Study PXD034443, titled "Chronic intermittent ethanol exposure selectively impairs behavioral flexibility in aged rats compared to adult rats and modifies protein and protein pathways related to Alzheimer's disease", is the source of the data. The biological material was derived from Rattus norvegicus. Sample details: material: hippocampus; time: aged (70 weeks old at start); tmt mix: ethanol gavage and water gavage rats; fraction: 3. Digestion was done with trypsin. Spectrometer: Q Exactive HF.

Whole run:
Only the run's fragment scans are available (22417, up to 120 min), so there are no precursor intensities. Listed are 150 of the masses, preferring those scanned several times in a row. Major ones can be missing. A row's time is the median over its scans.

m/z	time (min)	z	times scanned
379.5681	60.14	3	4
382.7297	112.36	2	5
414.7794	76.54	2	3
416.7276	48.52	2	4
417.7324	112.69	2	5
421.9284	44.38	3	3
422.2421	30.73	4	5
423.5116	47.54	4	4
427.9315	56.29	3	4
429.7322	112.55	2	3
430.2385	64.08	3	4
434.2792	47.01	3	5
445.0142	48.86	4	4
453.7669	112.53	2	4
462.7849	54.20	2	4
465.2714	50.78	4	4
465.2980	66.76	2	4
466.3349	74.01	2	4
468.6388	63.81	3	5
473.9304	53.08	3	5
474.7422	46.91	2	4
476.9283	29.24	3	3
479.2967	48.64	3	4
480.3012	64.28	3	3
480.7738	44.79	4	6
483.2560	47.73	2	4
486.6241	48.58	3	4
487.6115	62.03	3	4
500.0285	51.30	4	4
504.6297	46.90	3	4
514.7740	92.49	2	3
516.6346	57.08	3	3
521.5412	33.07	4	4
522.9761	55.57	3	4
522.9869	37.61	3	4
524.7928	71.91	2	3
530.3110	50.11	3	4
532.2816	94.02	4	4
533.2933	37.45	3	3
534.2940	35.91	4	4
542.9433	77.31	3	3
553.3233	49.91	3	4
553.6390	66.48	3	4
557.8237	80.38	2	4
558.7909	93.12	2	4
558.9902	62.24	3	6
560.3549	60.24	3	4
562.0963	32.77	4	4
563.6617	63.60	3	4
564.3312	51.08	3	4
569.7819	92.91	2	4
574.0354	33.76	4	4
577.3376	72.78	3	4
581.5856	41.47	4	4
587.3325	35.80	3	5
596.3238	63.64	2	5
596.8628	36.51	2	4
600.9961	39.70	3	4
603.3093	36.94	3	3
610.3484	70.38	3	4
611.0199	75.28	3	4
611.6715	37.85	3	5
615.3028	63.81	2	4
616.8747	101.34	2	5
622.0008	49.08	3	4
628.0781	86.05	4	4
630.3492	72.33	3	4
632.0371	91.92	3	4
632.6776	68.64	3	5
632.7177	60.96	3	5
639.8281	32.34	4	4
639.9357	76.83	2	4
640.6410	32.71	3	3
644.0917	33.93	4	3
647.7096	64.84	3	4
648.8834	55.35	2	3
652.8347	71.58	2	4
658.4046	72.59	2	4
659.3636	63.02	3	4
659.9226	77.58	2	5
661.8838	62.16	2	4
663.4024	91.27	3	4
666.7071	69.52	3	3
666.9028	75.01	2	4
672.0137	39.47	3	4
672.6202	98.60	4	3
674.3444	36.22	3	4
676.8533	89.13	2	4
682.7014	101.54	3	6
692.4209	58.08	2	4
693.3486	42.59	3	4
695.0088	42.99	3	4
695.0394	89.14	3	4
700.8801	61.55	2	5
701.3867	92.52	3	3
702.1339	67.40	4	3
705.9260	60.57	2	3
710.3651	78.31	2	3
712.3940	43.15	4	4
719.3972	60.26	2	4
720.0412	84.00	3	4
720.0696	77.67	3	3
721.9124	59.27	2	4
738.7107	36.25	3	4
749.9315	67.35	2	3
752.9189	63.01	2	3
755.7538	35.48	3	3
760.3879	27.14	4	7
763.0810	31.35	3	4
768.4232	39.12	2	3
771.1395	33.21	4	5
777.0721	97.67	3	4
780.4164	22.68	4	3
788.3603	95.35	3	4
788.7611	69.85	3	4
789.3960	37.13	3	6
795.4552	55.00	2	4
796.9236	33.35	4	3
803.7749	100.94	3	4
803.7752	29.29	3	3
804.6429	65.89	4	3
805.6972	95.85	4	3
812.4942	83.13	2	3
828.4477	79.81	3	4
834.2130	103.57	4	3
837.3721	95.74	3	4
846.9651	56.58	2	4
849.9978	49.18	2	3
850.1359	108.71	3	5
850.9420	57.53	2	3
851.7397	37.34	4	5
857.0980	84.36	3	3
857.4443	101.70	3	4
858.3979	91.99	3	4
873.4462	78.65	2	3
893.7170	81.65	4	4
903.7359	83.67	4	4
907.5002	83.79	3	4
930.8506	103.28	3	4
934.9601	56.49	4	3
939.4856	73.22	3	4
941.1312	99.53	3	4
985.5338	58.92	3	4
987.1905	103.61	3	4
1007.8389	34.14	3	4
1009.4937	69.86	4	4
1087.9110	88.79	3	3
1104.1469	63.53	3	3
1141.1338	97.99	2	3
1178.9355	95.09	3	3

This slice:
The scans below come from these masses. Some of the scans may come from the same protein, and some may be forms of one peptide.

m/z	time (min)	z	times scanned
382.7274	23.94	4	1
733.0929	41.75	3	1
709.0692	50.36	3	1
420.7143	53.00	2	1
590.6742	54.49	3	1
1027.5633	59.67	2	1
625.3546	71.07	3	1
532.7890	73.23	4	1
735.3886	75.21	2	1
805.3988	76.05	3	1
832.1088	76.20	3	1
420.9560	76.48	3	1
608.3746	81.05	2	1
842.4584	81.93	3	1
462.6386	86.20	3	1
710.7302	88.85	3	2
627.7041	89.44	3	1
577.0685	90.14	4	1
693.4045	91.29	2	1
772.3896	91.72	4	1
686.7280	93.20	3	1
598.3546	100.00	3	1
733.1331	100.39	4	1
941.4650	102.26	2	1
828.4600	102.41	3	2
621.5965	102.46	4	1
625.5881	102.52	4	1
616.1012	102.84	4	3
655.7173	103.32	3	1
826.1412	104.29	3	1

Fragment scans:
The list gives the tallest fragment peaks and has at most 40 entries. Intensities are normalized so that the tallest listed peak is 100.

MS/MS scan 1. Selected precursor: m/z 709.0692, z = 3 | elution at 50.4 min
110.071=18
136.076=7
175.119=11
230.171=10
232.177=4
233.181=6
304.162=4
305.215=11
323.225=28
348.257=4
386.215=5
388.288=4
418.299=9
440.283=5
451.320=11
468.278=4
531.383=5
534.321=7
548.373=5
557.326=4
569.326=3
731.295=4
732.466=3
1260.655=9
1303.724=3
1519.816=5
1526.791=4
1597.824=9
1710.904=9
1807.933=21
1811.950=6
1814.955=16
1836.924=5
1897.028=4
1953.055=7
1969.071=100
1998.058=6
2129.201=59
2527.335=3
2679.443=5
Annotated peaks: {"175.119": "y1", "304.162": "y2", "305.215": "tag ion", "418.299": "b1", "531.383": "b2"}
Proposed peptide: (+304.21)-LIAEC(+57.02)QQLK(+304.21)EER
Probability: 0.90
From: Serine/threonine-protein kinase SIK3 (Sik3, M0RD40)

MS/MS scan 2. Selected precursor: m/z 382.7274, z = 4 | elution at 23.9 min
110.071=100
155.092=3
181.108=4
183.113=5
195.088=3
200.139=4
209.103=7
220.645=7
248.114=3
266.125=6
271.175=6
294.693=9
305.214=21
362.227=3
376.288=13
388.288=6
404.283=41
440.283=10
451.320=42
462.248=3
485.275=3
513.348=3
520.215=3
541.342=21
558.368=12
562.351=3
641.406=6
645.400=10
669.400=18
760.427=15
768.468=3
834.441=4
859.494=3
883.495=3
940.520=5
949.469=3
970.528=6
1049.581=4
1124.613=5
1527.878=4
Annotated peaks: {"110.071": "imm(H)", "195.088": "int. GH", "266.125": "int. HQ", "271.175": "b2^2+", "294.693": "y2^2+", "305.214": "tag ion", "376.288": "a1", "404.283": "b1", "451.320": "y1", "462.248": "b6-17^2+", "513.348": "a2", "541.342": "b2", "641.406": "a3", "645.400": "y3", "669.400": "b3", "760.427": "y4", "768.468": "b4", "859.494": "y5", "883.495": "b5", "940.520": "b6", "970.528": "y6-17", "1124.613": "y7", "1527.878": "precursor"}
Proposed peptide: (+304.21)-VHQVN(+0.98)GHK(+304.21)
Probability: 0.99
From: Protein kinase C epsilon type (Prkce, P09216) (or a close relative)

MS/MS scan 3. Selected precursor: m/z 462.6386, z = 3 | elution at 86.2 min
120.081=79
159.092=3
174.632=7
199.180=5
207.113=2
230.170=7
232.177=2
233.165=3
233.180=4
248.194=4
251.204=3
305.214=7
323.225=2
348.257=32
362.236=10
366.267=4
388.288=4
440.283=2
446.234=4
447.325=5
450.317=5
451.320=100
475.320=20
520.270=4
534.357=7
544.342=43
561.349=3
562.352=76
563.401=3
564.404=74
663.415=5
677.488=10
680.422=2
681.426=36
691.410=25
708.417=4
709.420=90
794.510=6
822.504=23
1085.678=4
Annotated peaks: {"120.081": "imm(F)", "305.214": "tag ion", "362.236": "b1", "447.325": "a2", "451.320": "y1", "475.320": "b2", "534.357": "a3", "544.342": "b3-18", "562.352": "b3", "564.404": "y2", "677.488": "y3", "681.426": "a4", "691.410": "b4-18", "709.420": "b4", "794.510": "a5", "822.504": "b5"}
Proposed peptide: (+304.21)-GISFIIK(+304.21)
Probability: 0.60
Other candidates: (+304.21)-GLSFLLK(+304.21) - 0.40
Leucine and isoleucine cannot be told apart here.
From: General transcription factor II-I (Gtf2i, Q5U2Y1)

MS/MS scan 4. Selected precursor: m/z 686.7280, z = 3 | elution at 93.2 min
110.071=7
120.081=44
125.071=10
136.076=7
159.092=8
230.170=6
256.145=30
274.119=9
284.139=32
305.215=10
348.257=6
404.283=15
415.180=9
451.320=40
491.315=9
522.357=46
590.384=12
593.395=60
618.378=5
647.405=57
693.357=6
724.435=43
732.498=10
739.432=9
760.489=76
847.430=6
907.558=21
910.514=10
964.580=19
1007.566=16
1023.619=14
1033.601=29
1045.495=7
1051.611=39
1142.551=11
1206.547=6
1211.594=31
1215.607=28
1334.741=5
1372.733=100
Annotated peaks: {"120.081": "imm(F)", "159.092": "imm(W)", "256.145": "int. PW-28", "284.139": "int. PW", "305.215": "tag ion", "404.283": "b1", "415.180": "int. PWM", "451.320": "y1", "491.315": "b2", "522.357": "y2", "590.384": "b3", "593.395": "y3", "647.405": "b4", "724.435": "y4", "732.498": "a5", "760.489": "b5", "907.558": "b6", "910.514": "y5", "964.580": "b7", "1007.566": "y6", "1023.619": "a8", "1033.601": "b8-18", "1051.611": "b8", "1334.741": "b10"}
Proposed peptide: (+304.21)-VSVGIFGSPWMAAK(+304.21)
Probability: 0.99
From: Cell surface glycoprotein MUC18 (Mcam, Q9EPF2)

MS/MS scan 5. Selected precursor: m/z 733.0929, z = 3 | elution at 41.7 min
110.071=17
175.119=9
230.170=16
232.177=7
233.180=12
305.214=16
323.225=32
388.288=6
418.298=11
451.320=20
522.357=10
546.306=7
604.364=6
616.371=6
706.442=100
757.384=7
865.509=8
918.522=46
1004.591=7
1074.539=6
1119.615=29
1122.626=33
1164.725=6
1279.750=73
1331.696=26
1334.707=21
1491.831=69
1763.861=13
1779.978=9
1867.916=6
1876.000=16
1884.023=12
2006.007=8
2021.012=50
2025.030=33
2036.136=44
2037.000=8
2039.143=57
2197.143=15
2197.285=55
Annotated peaks: {"305.214": "tag ion", "418.298": "b1", "451.320": "y1", "522.357": "y2", "604.364": "b3", "706.442": "y4", "918.522": "y6", "1164.725": "b5", "1279.750": "b6", "1491.831": "b8", "1779.978": "y11"}
Proposed peptide: (+304.21)-LGEQK(+304.21)DPDPSAK(+304.21)
Probability: 0.99
From: Unc-79 homolog, NALCN channel complex subunit (Unc79, A0A8I5ZNV0)

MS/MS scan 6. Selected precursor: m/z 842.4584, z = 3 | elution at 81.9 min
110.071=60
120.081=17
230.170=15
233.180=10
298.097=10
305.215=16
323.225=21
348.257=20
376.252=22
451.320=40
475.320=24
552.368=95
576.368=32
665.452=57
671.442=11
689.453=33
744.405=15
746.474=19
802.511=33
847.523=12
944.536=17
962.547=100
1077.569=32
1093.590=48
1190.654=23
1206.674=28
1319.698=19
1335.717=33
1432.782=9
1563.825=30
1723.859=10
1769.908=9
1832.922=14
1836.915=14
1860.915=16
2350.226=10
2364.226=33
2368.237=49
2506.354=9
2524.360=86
Annotated peaks: {"110.071": "imm(H)", "298.097": "int. C(+57.02)H", "305.215": "tag ion", "348.257": "a1", "376.252": "b1", "451.320": "y1", "475.320": "b2", "552.368": "y2", "576.368": "b3", "665.452": "y3", "671.442": "b4-18", "689.453": "b4", "746.474": "b5", "802.511": "y4", "847.523": "b6", "944.536": "b7-18", "962.547": "b7", "1077.569": "y6", "1093.590": "b8", "1190.654": "y7", "1206.674": "b9", "1319.698": "y8", "1335.717": "b10", "1432.782": "y9", "1563.825": "b12", "1723.859": "b13", "1832.922": "a14", "1836.915": "y13", "1860.915": "b14"}
Proposed peptide: (+304.21)-AVTIGTDMLELDC(+57.02)HITK(+304.21)
Probability: 0.99
From: Lysophospholipase D GDPD1 (Gdpd1, Q0VGK4)

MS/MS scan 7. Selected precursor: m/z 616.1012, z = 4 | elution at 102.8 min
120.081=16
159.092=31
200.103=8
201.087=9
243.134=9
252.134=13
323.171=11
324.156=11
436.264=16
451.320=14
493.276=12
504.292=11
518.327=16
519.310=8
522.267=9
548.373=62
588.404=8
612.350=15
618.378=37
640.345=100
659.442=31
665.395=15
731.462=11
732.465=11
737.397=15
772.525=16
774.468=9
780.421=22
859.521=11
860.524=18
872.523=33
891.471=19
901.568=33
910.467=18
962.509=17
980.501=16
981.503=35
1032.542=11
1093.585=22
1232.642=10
Annotated peaks: {"120.081": "imm(F)", "324.156": "int. EPP", "436.264": "y5^2+", "451.320": "y1", "518.327": "b2", "548.373": "y2", "665.395": "b3", "774.468": "y4", "780.421": "b4", "980.501": "b6", "1093.585": "b7"}
Proposed peptide: (+304.21)-NVFDEAILAALEPPEPK(+304.21)
Probability: 0.99
From: Cell division control protein 42 homolog (Cdc42, Q8CFN2)

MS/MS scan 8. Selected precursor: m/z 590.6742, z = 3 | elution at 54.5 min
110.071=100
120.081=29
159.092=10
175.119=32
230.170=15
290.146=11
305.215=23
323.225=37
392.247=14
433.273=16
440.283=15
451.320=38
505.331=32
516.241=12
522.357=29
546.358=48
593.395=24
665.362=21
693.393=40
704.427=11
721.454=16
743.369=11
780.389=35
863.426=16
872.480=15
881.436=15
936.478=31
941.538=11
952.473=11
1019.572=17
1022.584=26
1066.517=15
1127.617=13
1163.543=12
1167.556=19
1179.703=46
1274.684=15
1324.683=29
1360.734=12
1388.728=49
Annotated peaks: {"305.215": "tag ion", "433.273": "b2", "451.320": "y1", "505.331": "y2-17", "522.357": "y2", "546.358": "b3", "593.395": "y3", "693.393": "b4", "704.427": "y4-17", "721.454": "y4", "872.480": "b6-64", "936.478": "b6"}
Proposed peptide: (+304.21)-GALM(+15.99)NEIQAAK(+304.21)
Probability: 0.99
From: RAB GTPase activating protein 1-like (Rabgap1l, A0A8I6AXS5)

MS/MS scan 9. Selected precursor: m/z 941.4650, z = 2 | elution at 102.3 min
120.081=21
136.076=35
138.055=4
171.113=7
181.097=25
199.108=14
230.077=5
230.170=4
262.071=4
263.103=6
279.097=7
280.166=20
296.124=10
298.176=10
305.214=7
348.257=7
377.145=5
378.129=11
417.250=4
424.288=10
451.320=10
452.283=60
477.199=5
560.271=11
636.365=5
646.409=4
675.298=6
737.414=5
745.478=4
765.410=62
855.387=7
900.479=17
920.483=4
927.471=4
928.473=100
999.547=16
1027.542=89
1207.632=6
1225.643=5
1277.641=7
Annotated peaks: {"120.081": "imm(F)", "136.076": "imm(Y)", "171.113": "int. PT-28", "181.097": "int. PT-18", "199.108": "int. PT", "230.077": "int. DN", "263.103": "int. FD", "279.097": "y2-17", "280.166": "int. VPT-18", "296.124": "y2", "298.176": "int. VPT", "305.214": "tag ion", "377.145": "int. FDN", "424.288": "a1", "452.283": "b1", "477.199": "int. PSEY", "560.271": "int. PTVFD", "636.365": "b3", "737.414": "a4", "765.410": "b4", "855.387": "y7", "900.479": "a5", "928.473": "b5", "999.547": "a6", "1027.542": "b6", "1207.632": "b8-18", "1225.643": "b8"}
Proposed peptide: (+304.21)-FPSEYVPTVFDNY
Probability: 0.99
From: Cell division control protein 42 homolog (Cdc42, Q8CFN2)

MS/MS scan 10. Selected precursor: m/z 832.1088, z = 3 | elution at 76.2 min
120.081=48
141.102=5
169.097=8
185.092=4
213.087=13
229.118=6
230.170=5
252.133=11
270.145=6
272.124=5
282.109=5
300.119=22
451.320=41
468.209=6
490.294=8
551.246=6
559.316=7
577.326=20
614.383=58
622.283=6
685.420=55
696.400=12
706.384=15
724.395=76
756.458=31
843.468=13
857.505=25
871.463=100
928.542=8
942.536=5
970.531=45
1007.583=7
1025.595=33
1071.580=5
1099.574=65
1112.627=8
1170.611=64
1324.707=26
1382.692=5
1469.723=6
Annotated peaks: {"120.081": "imm(F)", "141.102": "int. AP-28", "169.097": "int. AP", "185.092": "int. SP", "213.087": "int. PD", "229.118": "int. VE", "252.133": "int. PAT-18", "270.145": "int. PAT", "282.109": "int. PDS-18", "300.119": "int. PDS", "451.320": "y1", "468.209": "int. PDSPA", "490.294": "b2", "559.316": "b3-18", "577.326": "b3", "614.383": "y2", "685.420": "y3", "696.400": "a4", "706.384": "b4-18", "724.395": "b4", "756.458": "y4", "843.468": "a5", "857.505": "y5", "871.463": "b5", "928.542": "y6", "942.536": "a6", "970.531": "b6", "1007.583": "y7-18", "1025.595": "y7", "1071.580": "a7", "1099.574": "b7", "1112.627": "y8", "1170.611": "b8", "1324.707": "y10", "1382.692": "b10", "1469.723": "b11"}
Proposed peptide: (+304.21)-GQSFFVEAPDSPATAAYK(+304.21)
Probability: 0.99
From: Cytosolic Fe-S cluster assembly factor NUBP1 (Nubp1, Q5I0L4)

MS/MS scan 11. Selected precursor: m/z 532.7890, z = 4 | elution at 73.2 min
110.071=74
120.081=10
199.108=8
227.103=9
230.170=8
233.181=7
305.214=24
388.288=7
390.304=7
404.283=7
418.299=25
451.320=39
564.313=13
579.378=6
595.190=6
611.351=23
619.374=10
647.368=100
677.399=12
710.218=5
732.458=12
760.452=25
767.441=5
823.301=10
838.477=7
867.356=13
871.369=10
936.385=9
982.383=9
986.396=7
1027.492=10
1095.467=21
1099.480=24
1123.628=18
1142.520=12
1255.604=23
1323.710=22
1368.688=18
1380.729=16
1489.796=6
Annotated peaks: {"110.071": "imm(H)", "305.214": "tag ion", "390.304": "a1", "418.299": "b1", "451.320": "y1", "611.351": "y2", "619.374": "a3", "647.368": "b3", "732.458": "a4", "760.452": "b4", "1027.492": "y6", "1142.520": "y7", "1255.604": "y8", "1323.710": "b9", "1368.688": "y9", "1380.729": "b10"}
Proposed peptide: (+304.21)-LDNILLDAEGHC(+57.02)K(+304.21) plus a sodium ion in place of a proton (+21.982 Da), site not determined
Probability: 0.90
From: a variant or close relative of Protein kinase C epsilon type (Prkce, P09216)

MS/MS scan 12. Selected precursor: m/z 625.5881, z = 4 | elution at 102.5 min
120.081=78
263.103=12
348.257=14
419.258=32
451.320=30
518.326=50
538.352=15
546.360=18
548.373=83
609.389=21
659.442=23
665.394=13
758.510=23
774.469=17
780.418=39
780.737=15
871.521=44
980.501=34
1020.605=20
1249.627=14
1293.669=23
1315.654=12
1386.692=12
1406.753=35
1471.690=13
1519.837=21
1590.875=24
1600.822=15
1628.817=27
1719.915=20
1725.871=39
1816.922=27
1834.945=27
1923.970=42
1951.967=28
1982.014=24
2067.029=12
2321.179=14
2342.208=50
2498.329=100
Annotated peaks: no ion series assigned
Proposed peptide: none found

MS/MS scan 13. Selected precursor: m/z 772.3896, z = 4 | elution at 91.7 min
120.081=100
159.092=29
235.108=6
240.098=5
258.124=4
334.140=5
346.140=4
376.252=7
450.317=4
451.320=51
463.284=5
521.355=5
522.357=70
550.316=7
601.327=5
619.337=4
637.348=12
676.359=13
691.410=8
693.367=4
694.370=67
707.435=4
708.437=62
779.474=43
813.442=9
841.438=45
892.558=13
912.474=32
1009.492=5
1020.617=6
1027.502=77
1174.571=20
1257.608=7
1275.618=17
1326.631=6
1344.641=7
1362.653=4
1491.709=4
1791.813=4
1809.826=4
Annotated peaks: {"120.081": "imm(F)", "159.092": "imm(W)", "235.108": "int. SF", "258.124": "int. AW", "334.140": "int. FAD", "376.252": "b1", "451.320": "y1", "463.284": "b2", "522.357": "y2", "550.316": "b3", "619.337": "b4-18", "637.348": "b4", "676.359": "b5-18", "691.410": "y3-17", "694.370": "b5", "708.437": "y3", "779.474": "y4", "813.442": "a6", "841.438": "b6", "892.558": "y5", "912.474": "b7", "1009.492": "b8-18", "1020.617": "y6", "1027.502": "b8", "1174.571": "b9", "1257.608": "b10-18", "1275.618": "b10", "1344.641": "b11-18", "1362.653": "b11", "1491.709": "b12-18", "1791.813": "b15-18", "1809.826": "b15"}
Proposed peptide: (+304.21)-ASSSGFADFTSFGNEEQQLAWAK(+304.21)
Probability: 0.99
From: Epidermal growth factor receptor substrate 15-like 1 (Eps15l1, A0A8I6A726)

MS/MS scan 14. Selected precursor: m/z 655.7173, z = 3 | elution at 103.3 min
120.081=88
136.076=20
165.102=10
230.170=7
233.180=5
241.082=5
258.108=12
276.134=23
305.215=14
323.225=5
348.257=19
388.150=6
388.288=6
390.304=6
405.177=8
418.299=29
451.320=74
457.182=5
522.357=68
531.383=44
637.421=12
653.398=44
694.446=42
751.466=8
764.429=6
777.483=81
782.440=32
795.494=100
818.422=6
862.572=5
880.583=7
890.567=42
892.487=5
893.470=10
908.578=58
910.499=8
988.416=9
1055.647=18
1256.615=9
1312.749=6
Annotated peaks: {"120.081": "imm(F)", "136.076": "imm(Y)", "258.108": "int. QE", "276.134": "int. FQ", "305.215": "tag ion", "390.304": "a1", "405.177": "int. FQE", "418.299": "b1", "451.320": "y1", "522.357": "y2", "531.383": "b2", "653.398": "y3", "694.446": "b3", "764.429": "y4-18", "777.483": "b4-18", "782.440": "y4", "795.494": "b4", "880.583": "a5", "890.567": "b5-18", "892.487": "y5-18", "893.470": "y5-17", "908.578": "b5", "910.499": "y5", "1055.647": "b6", "1312.749": "b8"}
Proposed peptide: (+304.21)-LIYTIFQEMAK(+304.21)
Probability: 0.99
From: Unc-79 homolog, NALCN channel complex subunit (Unc79, A0A8I5ZNV0)

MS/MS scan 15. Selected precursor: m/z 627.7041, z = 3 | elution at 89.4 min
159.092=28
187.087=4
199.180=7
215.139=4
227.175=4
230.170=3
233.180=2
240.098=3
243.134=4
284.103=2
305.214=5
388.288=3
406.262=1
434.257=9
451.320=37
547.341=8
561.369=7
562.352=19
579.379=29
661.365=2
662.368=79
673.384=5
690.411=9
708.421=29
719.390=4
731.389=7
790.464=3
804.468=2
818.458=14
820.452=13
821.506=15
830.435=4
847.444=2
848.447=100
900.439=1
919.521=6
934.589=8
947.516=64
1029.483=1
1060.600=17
Annotated peaks: {"159.092": "imm(W)", "199.180": "int. LL-28", "215.139": "int. LE-28", "227.175": "int. LL", "243.134": "int. LE", "305.214": "tag ion", "406.262": "a1", "434.257": "b1", "451.320": "y1", "547.341": "b2", "561.369": "y2-18", "562.352": "y2-17", "579.379": "y2", "662.368": "b3", "690.411": "y3-18", "708.421": "y3", "820.452": "a4", "821.506": "y4", "830.435": "b4-18", "848.447": "b4", "919.521": "a5", "934.589": "y5", "947.516": "b5", "1060.600": "b6"}
Proposed peptide: (+304.21)-EIDWVLLEQK(+304.21)
Probability: 0.99
From: Protein kinase C epsilon type (Prkce, P09216)

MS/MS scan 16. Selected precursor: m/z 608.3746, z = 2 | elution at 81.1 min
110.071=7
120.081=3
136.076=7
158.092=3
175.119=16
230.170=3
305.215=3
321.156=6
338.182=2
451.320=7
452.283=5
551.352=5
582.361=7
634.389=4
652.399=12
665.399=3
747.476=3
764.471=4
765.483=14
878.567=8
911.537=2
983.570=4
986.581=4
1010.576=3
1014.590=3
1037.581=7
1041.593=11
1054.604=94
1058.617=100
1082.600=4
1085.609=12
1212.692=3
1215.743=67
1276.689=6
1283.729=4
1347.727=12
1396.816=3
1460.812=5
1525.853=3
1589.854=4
Annotated peaks: {"120.081": "imm(F)", "136.076": "imm(Y)", "158.092": "y1-17", "175.119": "y1", "305.215": "tag ion", "321.156": "y2-17", "338.182": "y2", "452.283": "b1", "551.352": "b2", "634.389": "b3-18", "652.399": "b3", "665.399": "y5", "747.476": "b4-18", "764.471": "y6", "765.483": "b4", "878.567": "b5", "1215.743": "precursor"}
Proposed peptide: (+304.21)-FVTLLYR
Probability: 0.99
From: Lysosomal acid phosphatase (Acp2, P20611)

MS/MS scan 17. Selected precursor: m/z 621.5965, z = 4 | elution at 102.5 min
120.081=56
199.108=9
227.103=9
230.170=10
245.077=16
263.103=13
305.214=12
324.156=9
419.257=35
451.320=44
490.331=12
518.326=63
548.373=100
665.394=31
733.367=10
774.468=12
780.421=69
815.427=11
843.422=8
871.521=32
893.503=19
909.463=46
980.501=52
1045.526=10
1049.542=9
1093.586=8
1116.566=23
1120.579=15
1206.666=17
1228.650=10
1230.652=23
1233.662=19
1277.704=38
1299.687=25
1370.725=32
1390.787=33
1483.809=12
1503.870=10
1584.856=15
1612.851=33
Annotated peaks: no ion series assigned
Proposed peptide: no reliable match

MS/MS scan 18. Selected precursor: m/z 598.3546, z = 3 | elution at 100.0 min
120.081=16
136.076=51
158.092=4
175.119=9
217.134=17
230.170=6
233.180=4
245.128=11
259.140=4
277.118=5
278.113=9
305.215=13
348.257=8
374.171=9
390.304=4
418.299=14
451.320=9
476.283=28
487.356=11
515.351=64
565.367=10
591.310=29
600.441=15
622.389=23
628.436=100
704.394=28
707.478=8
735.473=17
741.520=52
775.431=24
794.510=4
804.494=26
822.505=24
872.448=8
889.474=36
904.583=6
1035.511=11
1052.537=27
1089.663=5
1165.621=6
Annotated peaks: {"136.076": "imm(Y)", "158.092": "y1-17", "175.119": "y1", "259.140": "y2-17", "278.113": "int. YN", "305.215": "tag ion", "476.283": "y4", "487.356": "a2", "515.351": "b2", "591.310": "y5", "600.441": "a3", "628.436": "b3", "704.394": "y6", "741.520": "b4", "775.431": "y7", "872.448": "y8-17", "889.474": "y8", "904.583": "b5", "1035.511": "y9-17", "1052.537": "y9", "1089.663": "b7", "1165.621": "y10"}
Proposed peptide: (+304.21)-PLIIYNAIDSLTR
Probability: 0.99
From: Guanine nucleotide-binding protein G(z) subunit alpha (Gnaz, P19627)

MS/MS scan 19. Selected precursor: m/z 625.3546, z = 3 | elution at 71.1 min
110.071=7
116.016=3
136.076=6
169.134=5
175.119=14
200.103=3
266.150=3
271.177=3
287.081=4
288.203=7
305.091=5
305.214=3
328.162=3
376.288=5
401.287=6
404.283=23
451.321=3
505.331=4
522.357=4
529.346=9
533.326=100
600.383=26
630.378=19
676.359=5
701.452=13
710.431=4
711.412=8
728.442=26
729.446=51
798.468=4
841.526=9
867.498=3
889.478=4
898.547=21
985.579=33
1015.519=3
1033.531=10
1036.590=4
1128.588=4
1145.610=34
Annotated peaks: {"175.119": "y1", "200.103": "int. QA", "271.177": "y2-17", "287.081": "int. C(+57.02)SG-18", "288.203": "y2", "305.091": "int. C(+57.02)SG", "305.214": "tag ion", "328.162": "int. QAQ", "376.288": "a1", "401.287": "y3", "404.283": "b1", "505.331": "a2", "529.346": "y4", "533.326": "b2", "600.383": "y5", "630.378": "b3", "701.452": "a4", "711.412": "y6-17", "728.442": "y6", "729.446": "b4", "841.526": "y7", "889.478": "b5", "898.547": "y8", "985.579": "y9", "1015.519": "b7-18", "1033.531": "b7", "1145.610": "y10"}
Proposed peptide: (+304.21)-VEPVC(+57.02)SGLQAQILR
Probability: 0.99
From: MICOS complex subunit Mic25 (Chchd6, D4A7N1)

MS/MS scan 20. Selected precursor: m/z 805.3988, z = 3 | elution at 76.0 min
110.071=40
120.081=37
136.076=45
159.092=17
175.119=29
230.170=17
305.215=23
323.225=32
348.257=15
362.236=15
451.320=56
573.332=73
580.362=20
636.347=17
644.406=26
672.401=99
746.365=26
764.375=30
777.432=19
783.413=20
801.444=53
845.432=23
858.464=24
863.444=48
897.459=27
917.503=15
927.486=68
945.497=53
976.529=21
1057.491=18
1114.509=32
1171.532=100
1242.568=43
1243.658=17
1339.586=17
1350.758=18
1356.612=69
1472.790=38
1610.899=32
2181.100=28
Annotated peaks: {"120.081": "imm(F)", "175.119": "y1", "305.215": "tag ion", "362.236": "b1", "573.332": "b4", "636.347": "y5", "644.406": "a5", "672.401": "b5", "783.413": "y6", "801.444": "b6", "858.464": "b7", "897.459": "y7", "917.503": "a8", "927.486": "b8-18", "945.497": "b8", "1057.491": "y8", "1114.509": "y9", "1171.532": "y10", "1242.568": "y11", "1243.658": "b11", "1339.586": "y12-17", "1356.612": "y12"}
Proposed peptide: (+304.21)-GPGGVEGSINAGGC(+57.02)NFNSFLR
Probability: 0.99
From: Phospholipid phosphatase-related protein type 3 (Plppr3, Q7TMB0)

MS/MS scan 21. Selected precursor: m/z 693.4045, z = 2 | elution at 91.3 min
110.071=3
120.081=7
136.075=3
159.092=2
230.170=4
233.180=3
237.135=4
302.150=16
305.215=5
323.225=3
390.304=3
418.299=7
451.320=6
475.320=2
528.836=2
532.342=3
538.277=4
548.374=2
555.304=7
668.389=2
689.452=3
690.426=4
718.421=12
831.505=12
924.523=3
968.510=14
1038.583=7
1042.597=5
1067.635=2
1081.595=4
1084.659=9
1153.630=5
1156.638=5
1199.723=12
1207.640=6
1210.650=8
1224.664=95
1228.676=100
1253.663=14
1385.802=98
Annotated peaks: {"159.092": "imm(W)", "302.150": "y2", "305.215": "tag ion", "390.304": "a1", "418.299": "b1", "475.320": "b2", "532.342": "b3", "538.277": "y4-17", "555.304": "y4", "668.389": "y5", "690.426": "a4", "718.421": "b4", "831.505": "b5", "968.510": "y8", "1067.635": "b7-17", "1084.659": "b7", "1385.802": "precursor"}
Proposed peptide: (+304.21)-LGGWLPRPW
Probability: 0.99
From: Uncharacterized protein C6orf47 homolog (G4, Q6MG51)

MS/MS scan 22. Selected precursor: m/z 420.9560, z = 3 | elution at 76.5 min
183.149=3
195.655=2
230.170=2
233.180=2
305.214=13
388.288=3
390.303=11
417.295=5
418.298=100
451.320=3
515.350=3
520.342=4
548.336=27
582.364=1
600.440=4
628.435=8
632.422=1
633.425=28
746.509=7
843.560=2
Annotated peaks: no ion series assigned
Proposed peptide: no reliable match

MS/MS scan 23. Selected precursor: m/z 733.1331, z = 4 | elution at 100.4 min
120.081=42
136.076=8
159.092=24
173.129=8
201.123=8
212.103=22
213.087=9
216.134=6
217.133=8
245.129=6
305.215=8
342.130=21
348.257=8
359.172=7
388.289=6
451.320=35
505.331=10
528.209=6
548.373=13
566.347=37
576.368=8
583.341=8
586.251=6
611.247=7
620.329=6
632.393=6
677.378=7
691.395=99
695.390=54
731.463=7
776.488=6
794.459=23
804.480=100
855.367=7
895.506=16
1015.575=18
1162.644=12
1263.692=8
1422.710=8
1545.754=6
Annotated peaks: {"120.081": "imm(F)", "159.092": "imm(W)", "173.129": "int. TV-28", "201.123": "int. TV", "212.103": "int. PN", "213.087": "int. PD", "217.133": "int. PF-28", "245.129": "int. PF", "305.215": "tag ion", "342.130": "int. PDE", "359.172": "int. PNF", "451.320": "y1", "505.331": "b2", "528.209": "int. PDEW", "548.373": "a3", "566.347": "y2", "576.368": "b3", "586.251": "int. PFPDE", "677.378": "y3-18", "691.395": "b4", "695.390": "y3", "776.488": "a5", "794.459": "y4", "804.480": "b5", "895.506": "y5", "1015.575": "b7", "1162.644": "b8", "1263.692": "b9", "1422.710": "y9"}
Proposed peptide: (+304.21)-SLADLPNFTPFPDEWTVEDK(+304.21)
Probability: 0.99
From: Rcor3 protein (Rcor3, B5DFE7)

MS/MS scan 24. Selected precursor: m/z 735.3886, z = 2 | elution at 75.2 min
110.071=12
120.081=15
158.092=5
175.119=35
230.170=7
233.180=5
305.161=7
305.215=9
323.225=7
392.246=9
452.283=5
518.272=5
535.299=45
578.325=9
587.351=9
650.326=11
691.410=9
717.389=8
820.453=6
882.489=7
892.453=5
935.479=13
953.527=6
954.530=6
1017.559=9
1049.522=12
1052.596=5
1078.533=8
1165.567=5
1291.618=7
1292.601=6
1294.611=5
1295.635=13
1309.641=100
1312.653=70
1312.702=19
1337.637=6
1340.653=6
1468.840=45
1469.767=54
Annotated peaks: {"120.081": "imm(F)", "158.092": "y1-17", "175.119": "y1", "305.161": "y2-17", "305.215": "tag ion", "392.246": "b1", "518.272": "y4-17", "535.299": "y4", "578.325": "b2", "650.326": "y5", "691.410": "b3", "820.453": "b4", "892.453": "y7", "935.479": "b5", "1049.522": "b6", "1078.533": "y8", "1469.767": "precursor"}
Proposed peptide: (+304.21)-SWIEDNVFR
Probability: 0.99
From: Cytoplasmic polyadenylation element binding protein 2 (Cpeb2, A0ABK0LST5)

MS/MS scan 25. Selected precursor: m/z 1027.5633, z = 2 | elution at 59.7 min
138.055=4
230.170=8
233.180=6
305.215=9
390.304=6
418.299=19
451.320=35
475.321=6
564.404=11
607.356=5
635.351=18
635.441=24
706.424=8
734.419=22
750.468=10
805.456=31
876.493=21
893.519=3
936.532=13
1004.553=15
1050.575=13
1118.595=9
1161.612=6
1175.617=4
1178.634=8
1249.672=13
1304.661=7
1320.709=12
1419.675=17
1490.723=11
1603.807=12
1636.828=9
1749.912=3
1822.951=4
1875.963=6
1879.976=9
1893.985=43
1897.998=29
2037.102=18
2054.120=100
Annotated peaks: {"305.215": "tag ion", "390.304": "a1", "418.299": "b1", "451.320": "y1", "475.321": "b2", "564.404": "y2", "607.356": "a3", "635.351": "b3", "635.441": "y3", "706.424": "a4", "734.419": "b4", "750.468": "y4", "805.456": "b5", "876.493": "b6", "936.532": "y6", "1004.553": "b7", "1050.575": "y7", "1118.595": "b8", "1161.612": "y8-17", "1175.617": "b9", "1178.634": "y8", "1249.672": "y9", "1304.661": "b10", "1320.709": "y10", "1419.675": "b11", "1490.723": "b12", "1603.807": "b13", "1636.828": "y13", "2054.120": "precursor"}
Proposed peptide: (+304.21)-LGC(+57.02)VAAQNGEDAIK(+304.21)
Probability: 0.99
From: Protein kinase C epsilon type (Prkce, P09216)

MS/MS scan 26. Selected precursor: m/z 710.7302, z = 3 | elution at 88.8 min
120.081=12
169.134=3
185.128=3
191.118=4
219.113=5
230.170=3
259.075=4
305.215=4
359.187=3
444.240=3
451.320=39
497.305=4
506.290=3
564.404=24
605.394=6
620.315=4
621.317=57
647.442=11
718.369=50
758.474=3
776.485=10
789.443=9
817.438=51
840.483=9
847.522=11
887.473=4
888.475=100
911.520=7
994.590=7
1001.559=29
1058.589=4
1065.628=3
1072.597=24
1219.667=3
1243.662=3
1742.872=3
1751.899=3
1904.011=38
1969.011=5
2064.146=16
Annotated peaks: {"120.081": "imm(F)", "185.128": "int. AL", "191.118": "int. AF-28", "219.113": "int. AF", "305.215": "tag ion", "451.320": "y1", "506.290": "b2", "564.404": "y2", "621.317": "b3", "647.442": "y3-64", "718.369": "b4", "776.485": "y4-64", "789.443": "a5", "817.438": "b5", "840.483": "y4", "847.522": "y5-64", "888.475": "b6", "911.520": "y5", "994.590": "y6-64", "1001.559": "b7", "1058.589": "y6", "1065.628": "y7-64", "1072.597": "b8", "1219.667": "b9"}
Proposed peptide: (+304.21)-SNDPVALAFAEM(+15.99)LK(+304.21)
Probability: 0.99
From: Tropomodulin-2 (Tmod2, P70566)

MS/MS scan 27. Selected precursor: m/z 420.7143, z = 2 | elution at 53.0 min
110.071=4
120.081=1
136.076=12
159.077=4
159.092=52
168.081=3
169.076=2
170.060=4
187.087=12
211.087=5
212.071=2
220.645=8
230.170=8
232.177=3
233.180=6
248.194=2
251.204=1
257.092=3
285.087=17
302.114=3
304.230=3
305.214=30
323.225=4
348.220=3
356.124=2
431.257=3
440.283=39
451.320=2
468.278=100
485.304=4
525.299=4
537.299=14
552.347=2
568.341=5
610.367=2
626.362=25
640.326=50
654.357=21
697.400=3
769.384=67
Annotated peaks: {"626.362": "y6"}
Proposed peptide: (+42.01)-DGPSGLPR
Probability: 0.30
From: ATP synthase peripheral stalk subunit d (Atp5pd, A0A8L2Q170), if the peptide is right

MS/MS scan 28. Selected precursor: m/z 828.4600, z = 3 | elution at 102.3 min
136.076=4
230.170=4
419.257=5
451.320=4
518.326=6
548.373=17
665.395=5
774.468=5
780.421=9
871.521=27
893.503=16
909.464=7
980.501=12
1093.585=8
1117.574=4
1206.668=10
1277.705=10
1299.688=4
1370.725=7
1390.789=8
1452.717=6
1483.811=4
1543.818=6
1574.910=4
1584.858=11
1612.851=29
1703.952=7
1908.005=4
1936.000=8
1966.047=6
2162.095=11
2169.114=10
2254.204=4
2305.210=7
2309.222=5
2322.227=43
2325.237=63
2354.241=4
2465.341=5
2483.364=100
Annotated peaks: no ion series assigned
Proposed peptide: no reliable match

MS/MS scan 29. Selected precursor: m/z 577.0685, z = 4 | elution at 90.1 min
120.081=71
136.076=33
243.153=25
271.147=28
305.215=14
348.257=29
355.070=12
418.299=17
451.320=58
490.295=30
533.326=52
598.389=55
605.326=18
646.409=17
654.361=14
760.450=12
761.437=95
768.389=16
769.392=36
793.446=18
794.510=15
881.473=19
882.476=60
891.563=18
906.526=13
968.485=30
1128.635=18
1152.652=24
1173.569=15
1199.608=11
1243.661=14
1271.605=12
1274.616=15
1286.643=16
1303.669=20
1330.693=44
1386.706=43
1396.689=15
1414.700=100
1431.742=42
Annotated peaks: {"120.081": "imm(F)", "305.215": "tag ion", "418.299": "b1", "451.320": "y1", "533.326": "b2", "598.389": "y2", "646.409": "b3", "761.437": "b4", "794.510": "y4", "891.563": "y5", "1199.608": "b8", "1243.661": "y8", "1286.643": "b9", "1330.693": "y9", "1386.706": "a10", "1396.689": "b10-18", "1414.700": "b10", "1431.742": "y10"}
Proposed peptide: (+304.21)-LDLDLTSDSQPPVFK(+304.21) + a sodium ion in place of a proton (+21.982 Da) (site open)
Probability: 0.90
From: Transcription intermediary factor 1-beta (Trim28, O08629)

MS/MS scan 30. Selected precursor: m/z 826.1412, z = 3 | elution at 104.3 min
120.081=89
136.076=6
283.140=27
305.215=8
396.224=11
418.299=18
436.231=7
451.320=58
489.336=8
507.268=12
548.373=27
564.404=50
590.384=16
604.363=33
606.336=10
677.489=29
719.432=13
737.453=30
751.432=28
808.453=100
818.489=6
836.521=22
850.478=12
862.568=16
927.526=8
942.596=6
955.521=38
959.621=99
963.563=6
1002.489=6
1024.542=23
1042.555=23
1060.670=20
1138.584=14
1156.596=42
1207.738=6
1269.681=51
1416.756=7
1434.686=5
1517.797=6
Annotated peaks: {"120.081": "imm(F)", "283.140": "int. PGQ", "305.215": "tag ion", "396.224": "int. PGQL", "418.299": "b1", "451.320": "y1", "489.336": "b2", "564.404": "y2", "604.363": "b3", "677.489": "y3", "751.432": "b4", "808.453": "b5", "862.568": "y5", "927.526": "a6", "942.596": "y6-17", "955.521": "b6", "959.621": "y6", "1024.542": "b7-18", "1042.555": "b7", "1060.670": "y7", "1138.584": "b8-18", "1156.596": "b8", "1207.738": "y8", "1269.681": "b9", "1416.756": "b10", "1517.797": "b11"}
Proposed peptide: (+304.21)-IADFGFSNLFTPGQLLK(+304.21)
Probability: 0.99
From: Serine/threonine-protein kinase SIK3 (Sik3, M0RD40)
Probable co-eluting peptide: (+304.21)-ITAFVPNDGC(+57.02)LNFIEENDEVLVAGFGR, charge 4, m/z 825.92; its peaks: y4 436.231, y5 507.268, b3 590.384, y6 606.336, b4 737.453, y8 818.489, b5 836.521, y13 1434.686

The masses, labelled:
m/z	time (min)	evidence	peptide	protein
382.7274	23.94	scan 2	(+304.21)-VHQVN(+0.98)GHK(+304.21)	Prkce (or a close relative)
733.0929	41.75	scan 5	(+304.21)-LGEQK(+304.21)DPDPSAK(+304.21)	Unc79
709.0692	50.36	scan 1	(+304.21)-LIAEC(+57.02)QQLK(+304.21)EER	Sik3
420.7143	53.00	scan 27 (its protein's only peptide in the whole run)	(+42.01)-DGPSGLPR (only a guess)	Atp5pd, if the peptide is right (rests on one peptide)
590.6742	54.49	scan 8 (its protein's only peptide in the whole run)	(+304.21)-GALM(+15.99)NEIQAAK(+304.21)	Rabgap1l (rests on one peptide)
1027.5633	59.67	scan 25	(+304.21)-LGC(+57.02)VAAQNGEDAIK(+304.21)	Prkce
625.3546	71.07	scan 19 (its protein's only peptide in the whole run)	(+304.21)-VEPVC(+57.02)SGLQAQILR	Chchd6 (rests on one peptide)
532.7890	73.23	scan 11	(+304.21)-LDNILLDAEGHC(+57.02)K(+304.21) with a sodium ion in place of a proton (+21.982 Da); the site is not settled	a variant or close relative of Prkce
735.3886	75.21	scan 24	(+304.21)-SWIEDNVFR	Cpeb2
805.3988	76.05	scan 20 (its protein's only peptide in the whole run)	(+304.21)-GPGGVEGSINAGGC(+57.02)NFNSFLR	Plppr3 (rests on one peptide)
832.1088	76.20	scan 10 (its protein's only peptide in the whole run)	(+304.21)-GQSFFVEAPDSPATAAYK(+304.21)	Nubp1 (rests on one peptide)
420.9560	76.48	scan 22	unknown	-
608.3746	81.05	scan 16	(+304.21)-FVTLLYR	Acp2
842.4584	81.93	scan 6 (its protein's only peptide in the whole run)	(+304.21)-AVTIGTDMLELDC(+57.02)HITK(+304.21)	Gdpd1 (rests on one peptide)
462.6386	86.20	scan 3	(+304.21)-GISFIIK(+304.21) (I or L uncertain)	Gtf2i
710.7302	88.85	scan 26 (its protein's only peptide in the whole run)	(+304.21)-SNDPVALAFAEM(+15.99)LK(+304.21)	Tmod2 (rests on one peptide)
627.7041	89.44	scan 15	(+304.21)-EIDWVLLEQK(+304.21)	Prkce
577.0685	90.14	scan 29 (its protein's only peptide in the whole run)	(+304.21)-LDLDLTSDSQPPVFK(+304.21) with a sodium ion in place of a proton (+21.982 Da); the site is not settled	Trim28 (rests on one peptide)
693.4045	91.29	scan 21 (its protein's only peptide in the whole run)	(+304.21)-LGGWLPRPW	G4 (rests on one peptide)
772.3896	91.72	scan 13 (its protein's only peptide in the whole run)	(+304.21)-ASSSGFADFTSFGNEEQQLAWAK(+304.21)	Eps15l1 (rests on one peptide)
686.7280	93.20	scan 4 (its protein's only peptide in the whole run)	(+304.21)-VSVGIFGSPWMAAK(+304.21)	Mcam (rests on one peptide)
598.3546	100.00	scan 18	(+304.21)-PLIIYNAIDSLTR	Gnaz
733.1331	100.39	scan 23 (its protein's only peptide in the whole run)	(+304.21)-SLADLPNFTPFPDEWTVEDK(+304.21)	Rcor3 (rests on one peptide)
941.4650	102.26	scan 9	(+304.21)-FPSEYVPTVFDNY	Cdc42
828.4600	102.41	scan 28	unknown	-
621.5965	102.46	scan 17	unknown	-
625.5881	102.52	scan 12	unknown	-
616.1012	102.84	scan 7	(+304.21)-NVFDEAILAALEPPEPK(+304.21)	Cdc42
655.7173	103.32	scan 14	(+304.21)-LIYTIFQEMAK(+304.21)	Unc79
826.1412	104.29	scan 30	(+304.21)-IADFGFSNLFTPGQLLK(+304.21)	Sik3

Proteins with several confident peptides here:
- Scans 1 and 30: 2 peptides of Serine/threonine-protein kinase SIK3 (Sik3, M0RD40). These scans cover residues 204-220 and 329-340 of its 1369 residues.
- Scans 2, 11, 15 and 25: 4 peptides of Protein kinase C epsilon type (Prkce, P09216) or of its close relatives.
- Scans 5 and 14: 2 peptides of Unc-79 homolog, NALCN channel complex subunit (Unc79, A0A8I5ZNV0). These scans cover residues 982-992 and 1935-1946 of its 2707 residues.
- Scans 7 and 9: 2 peptides of Cell division control protein 42 homolog (Cdc42, Q8CFN2). These scans cover residues 28-40 and 167-183 of its 191 residues.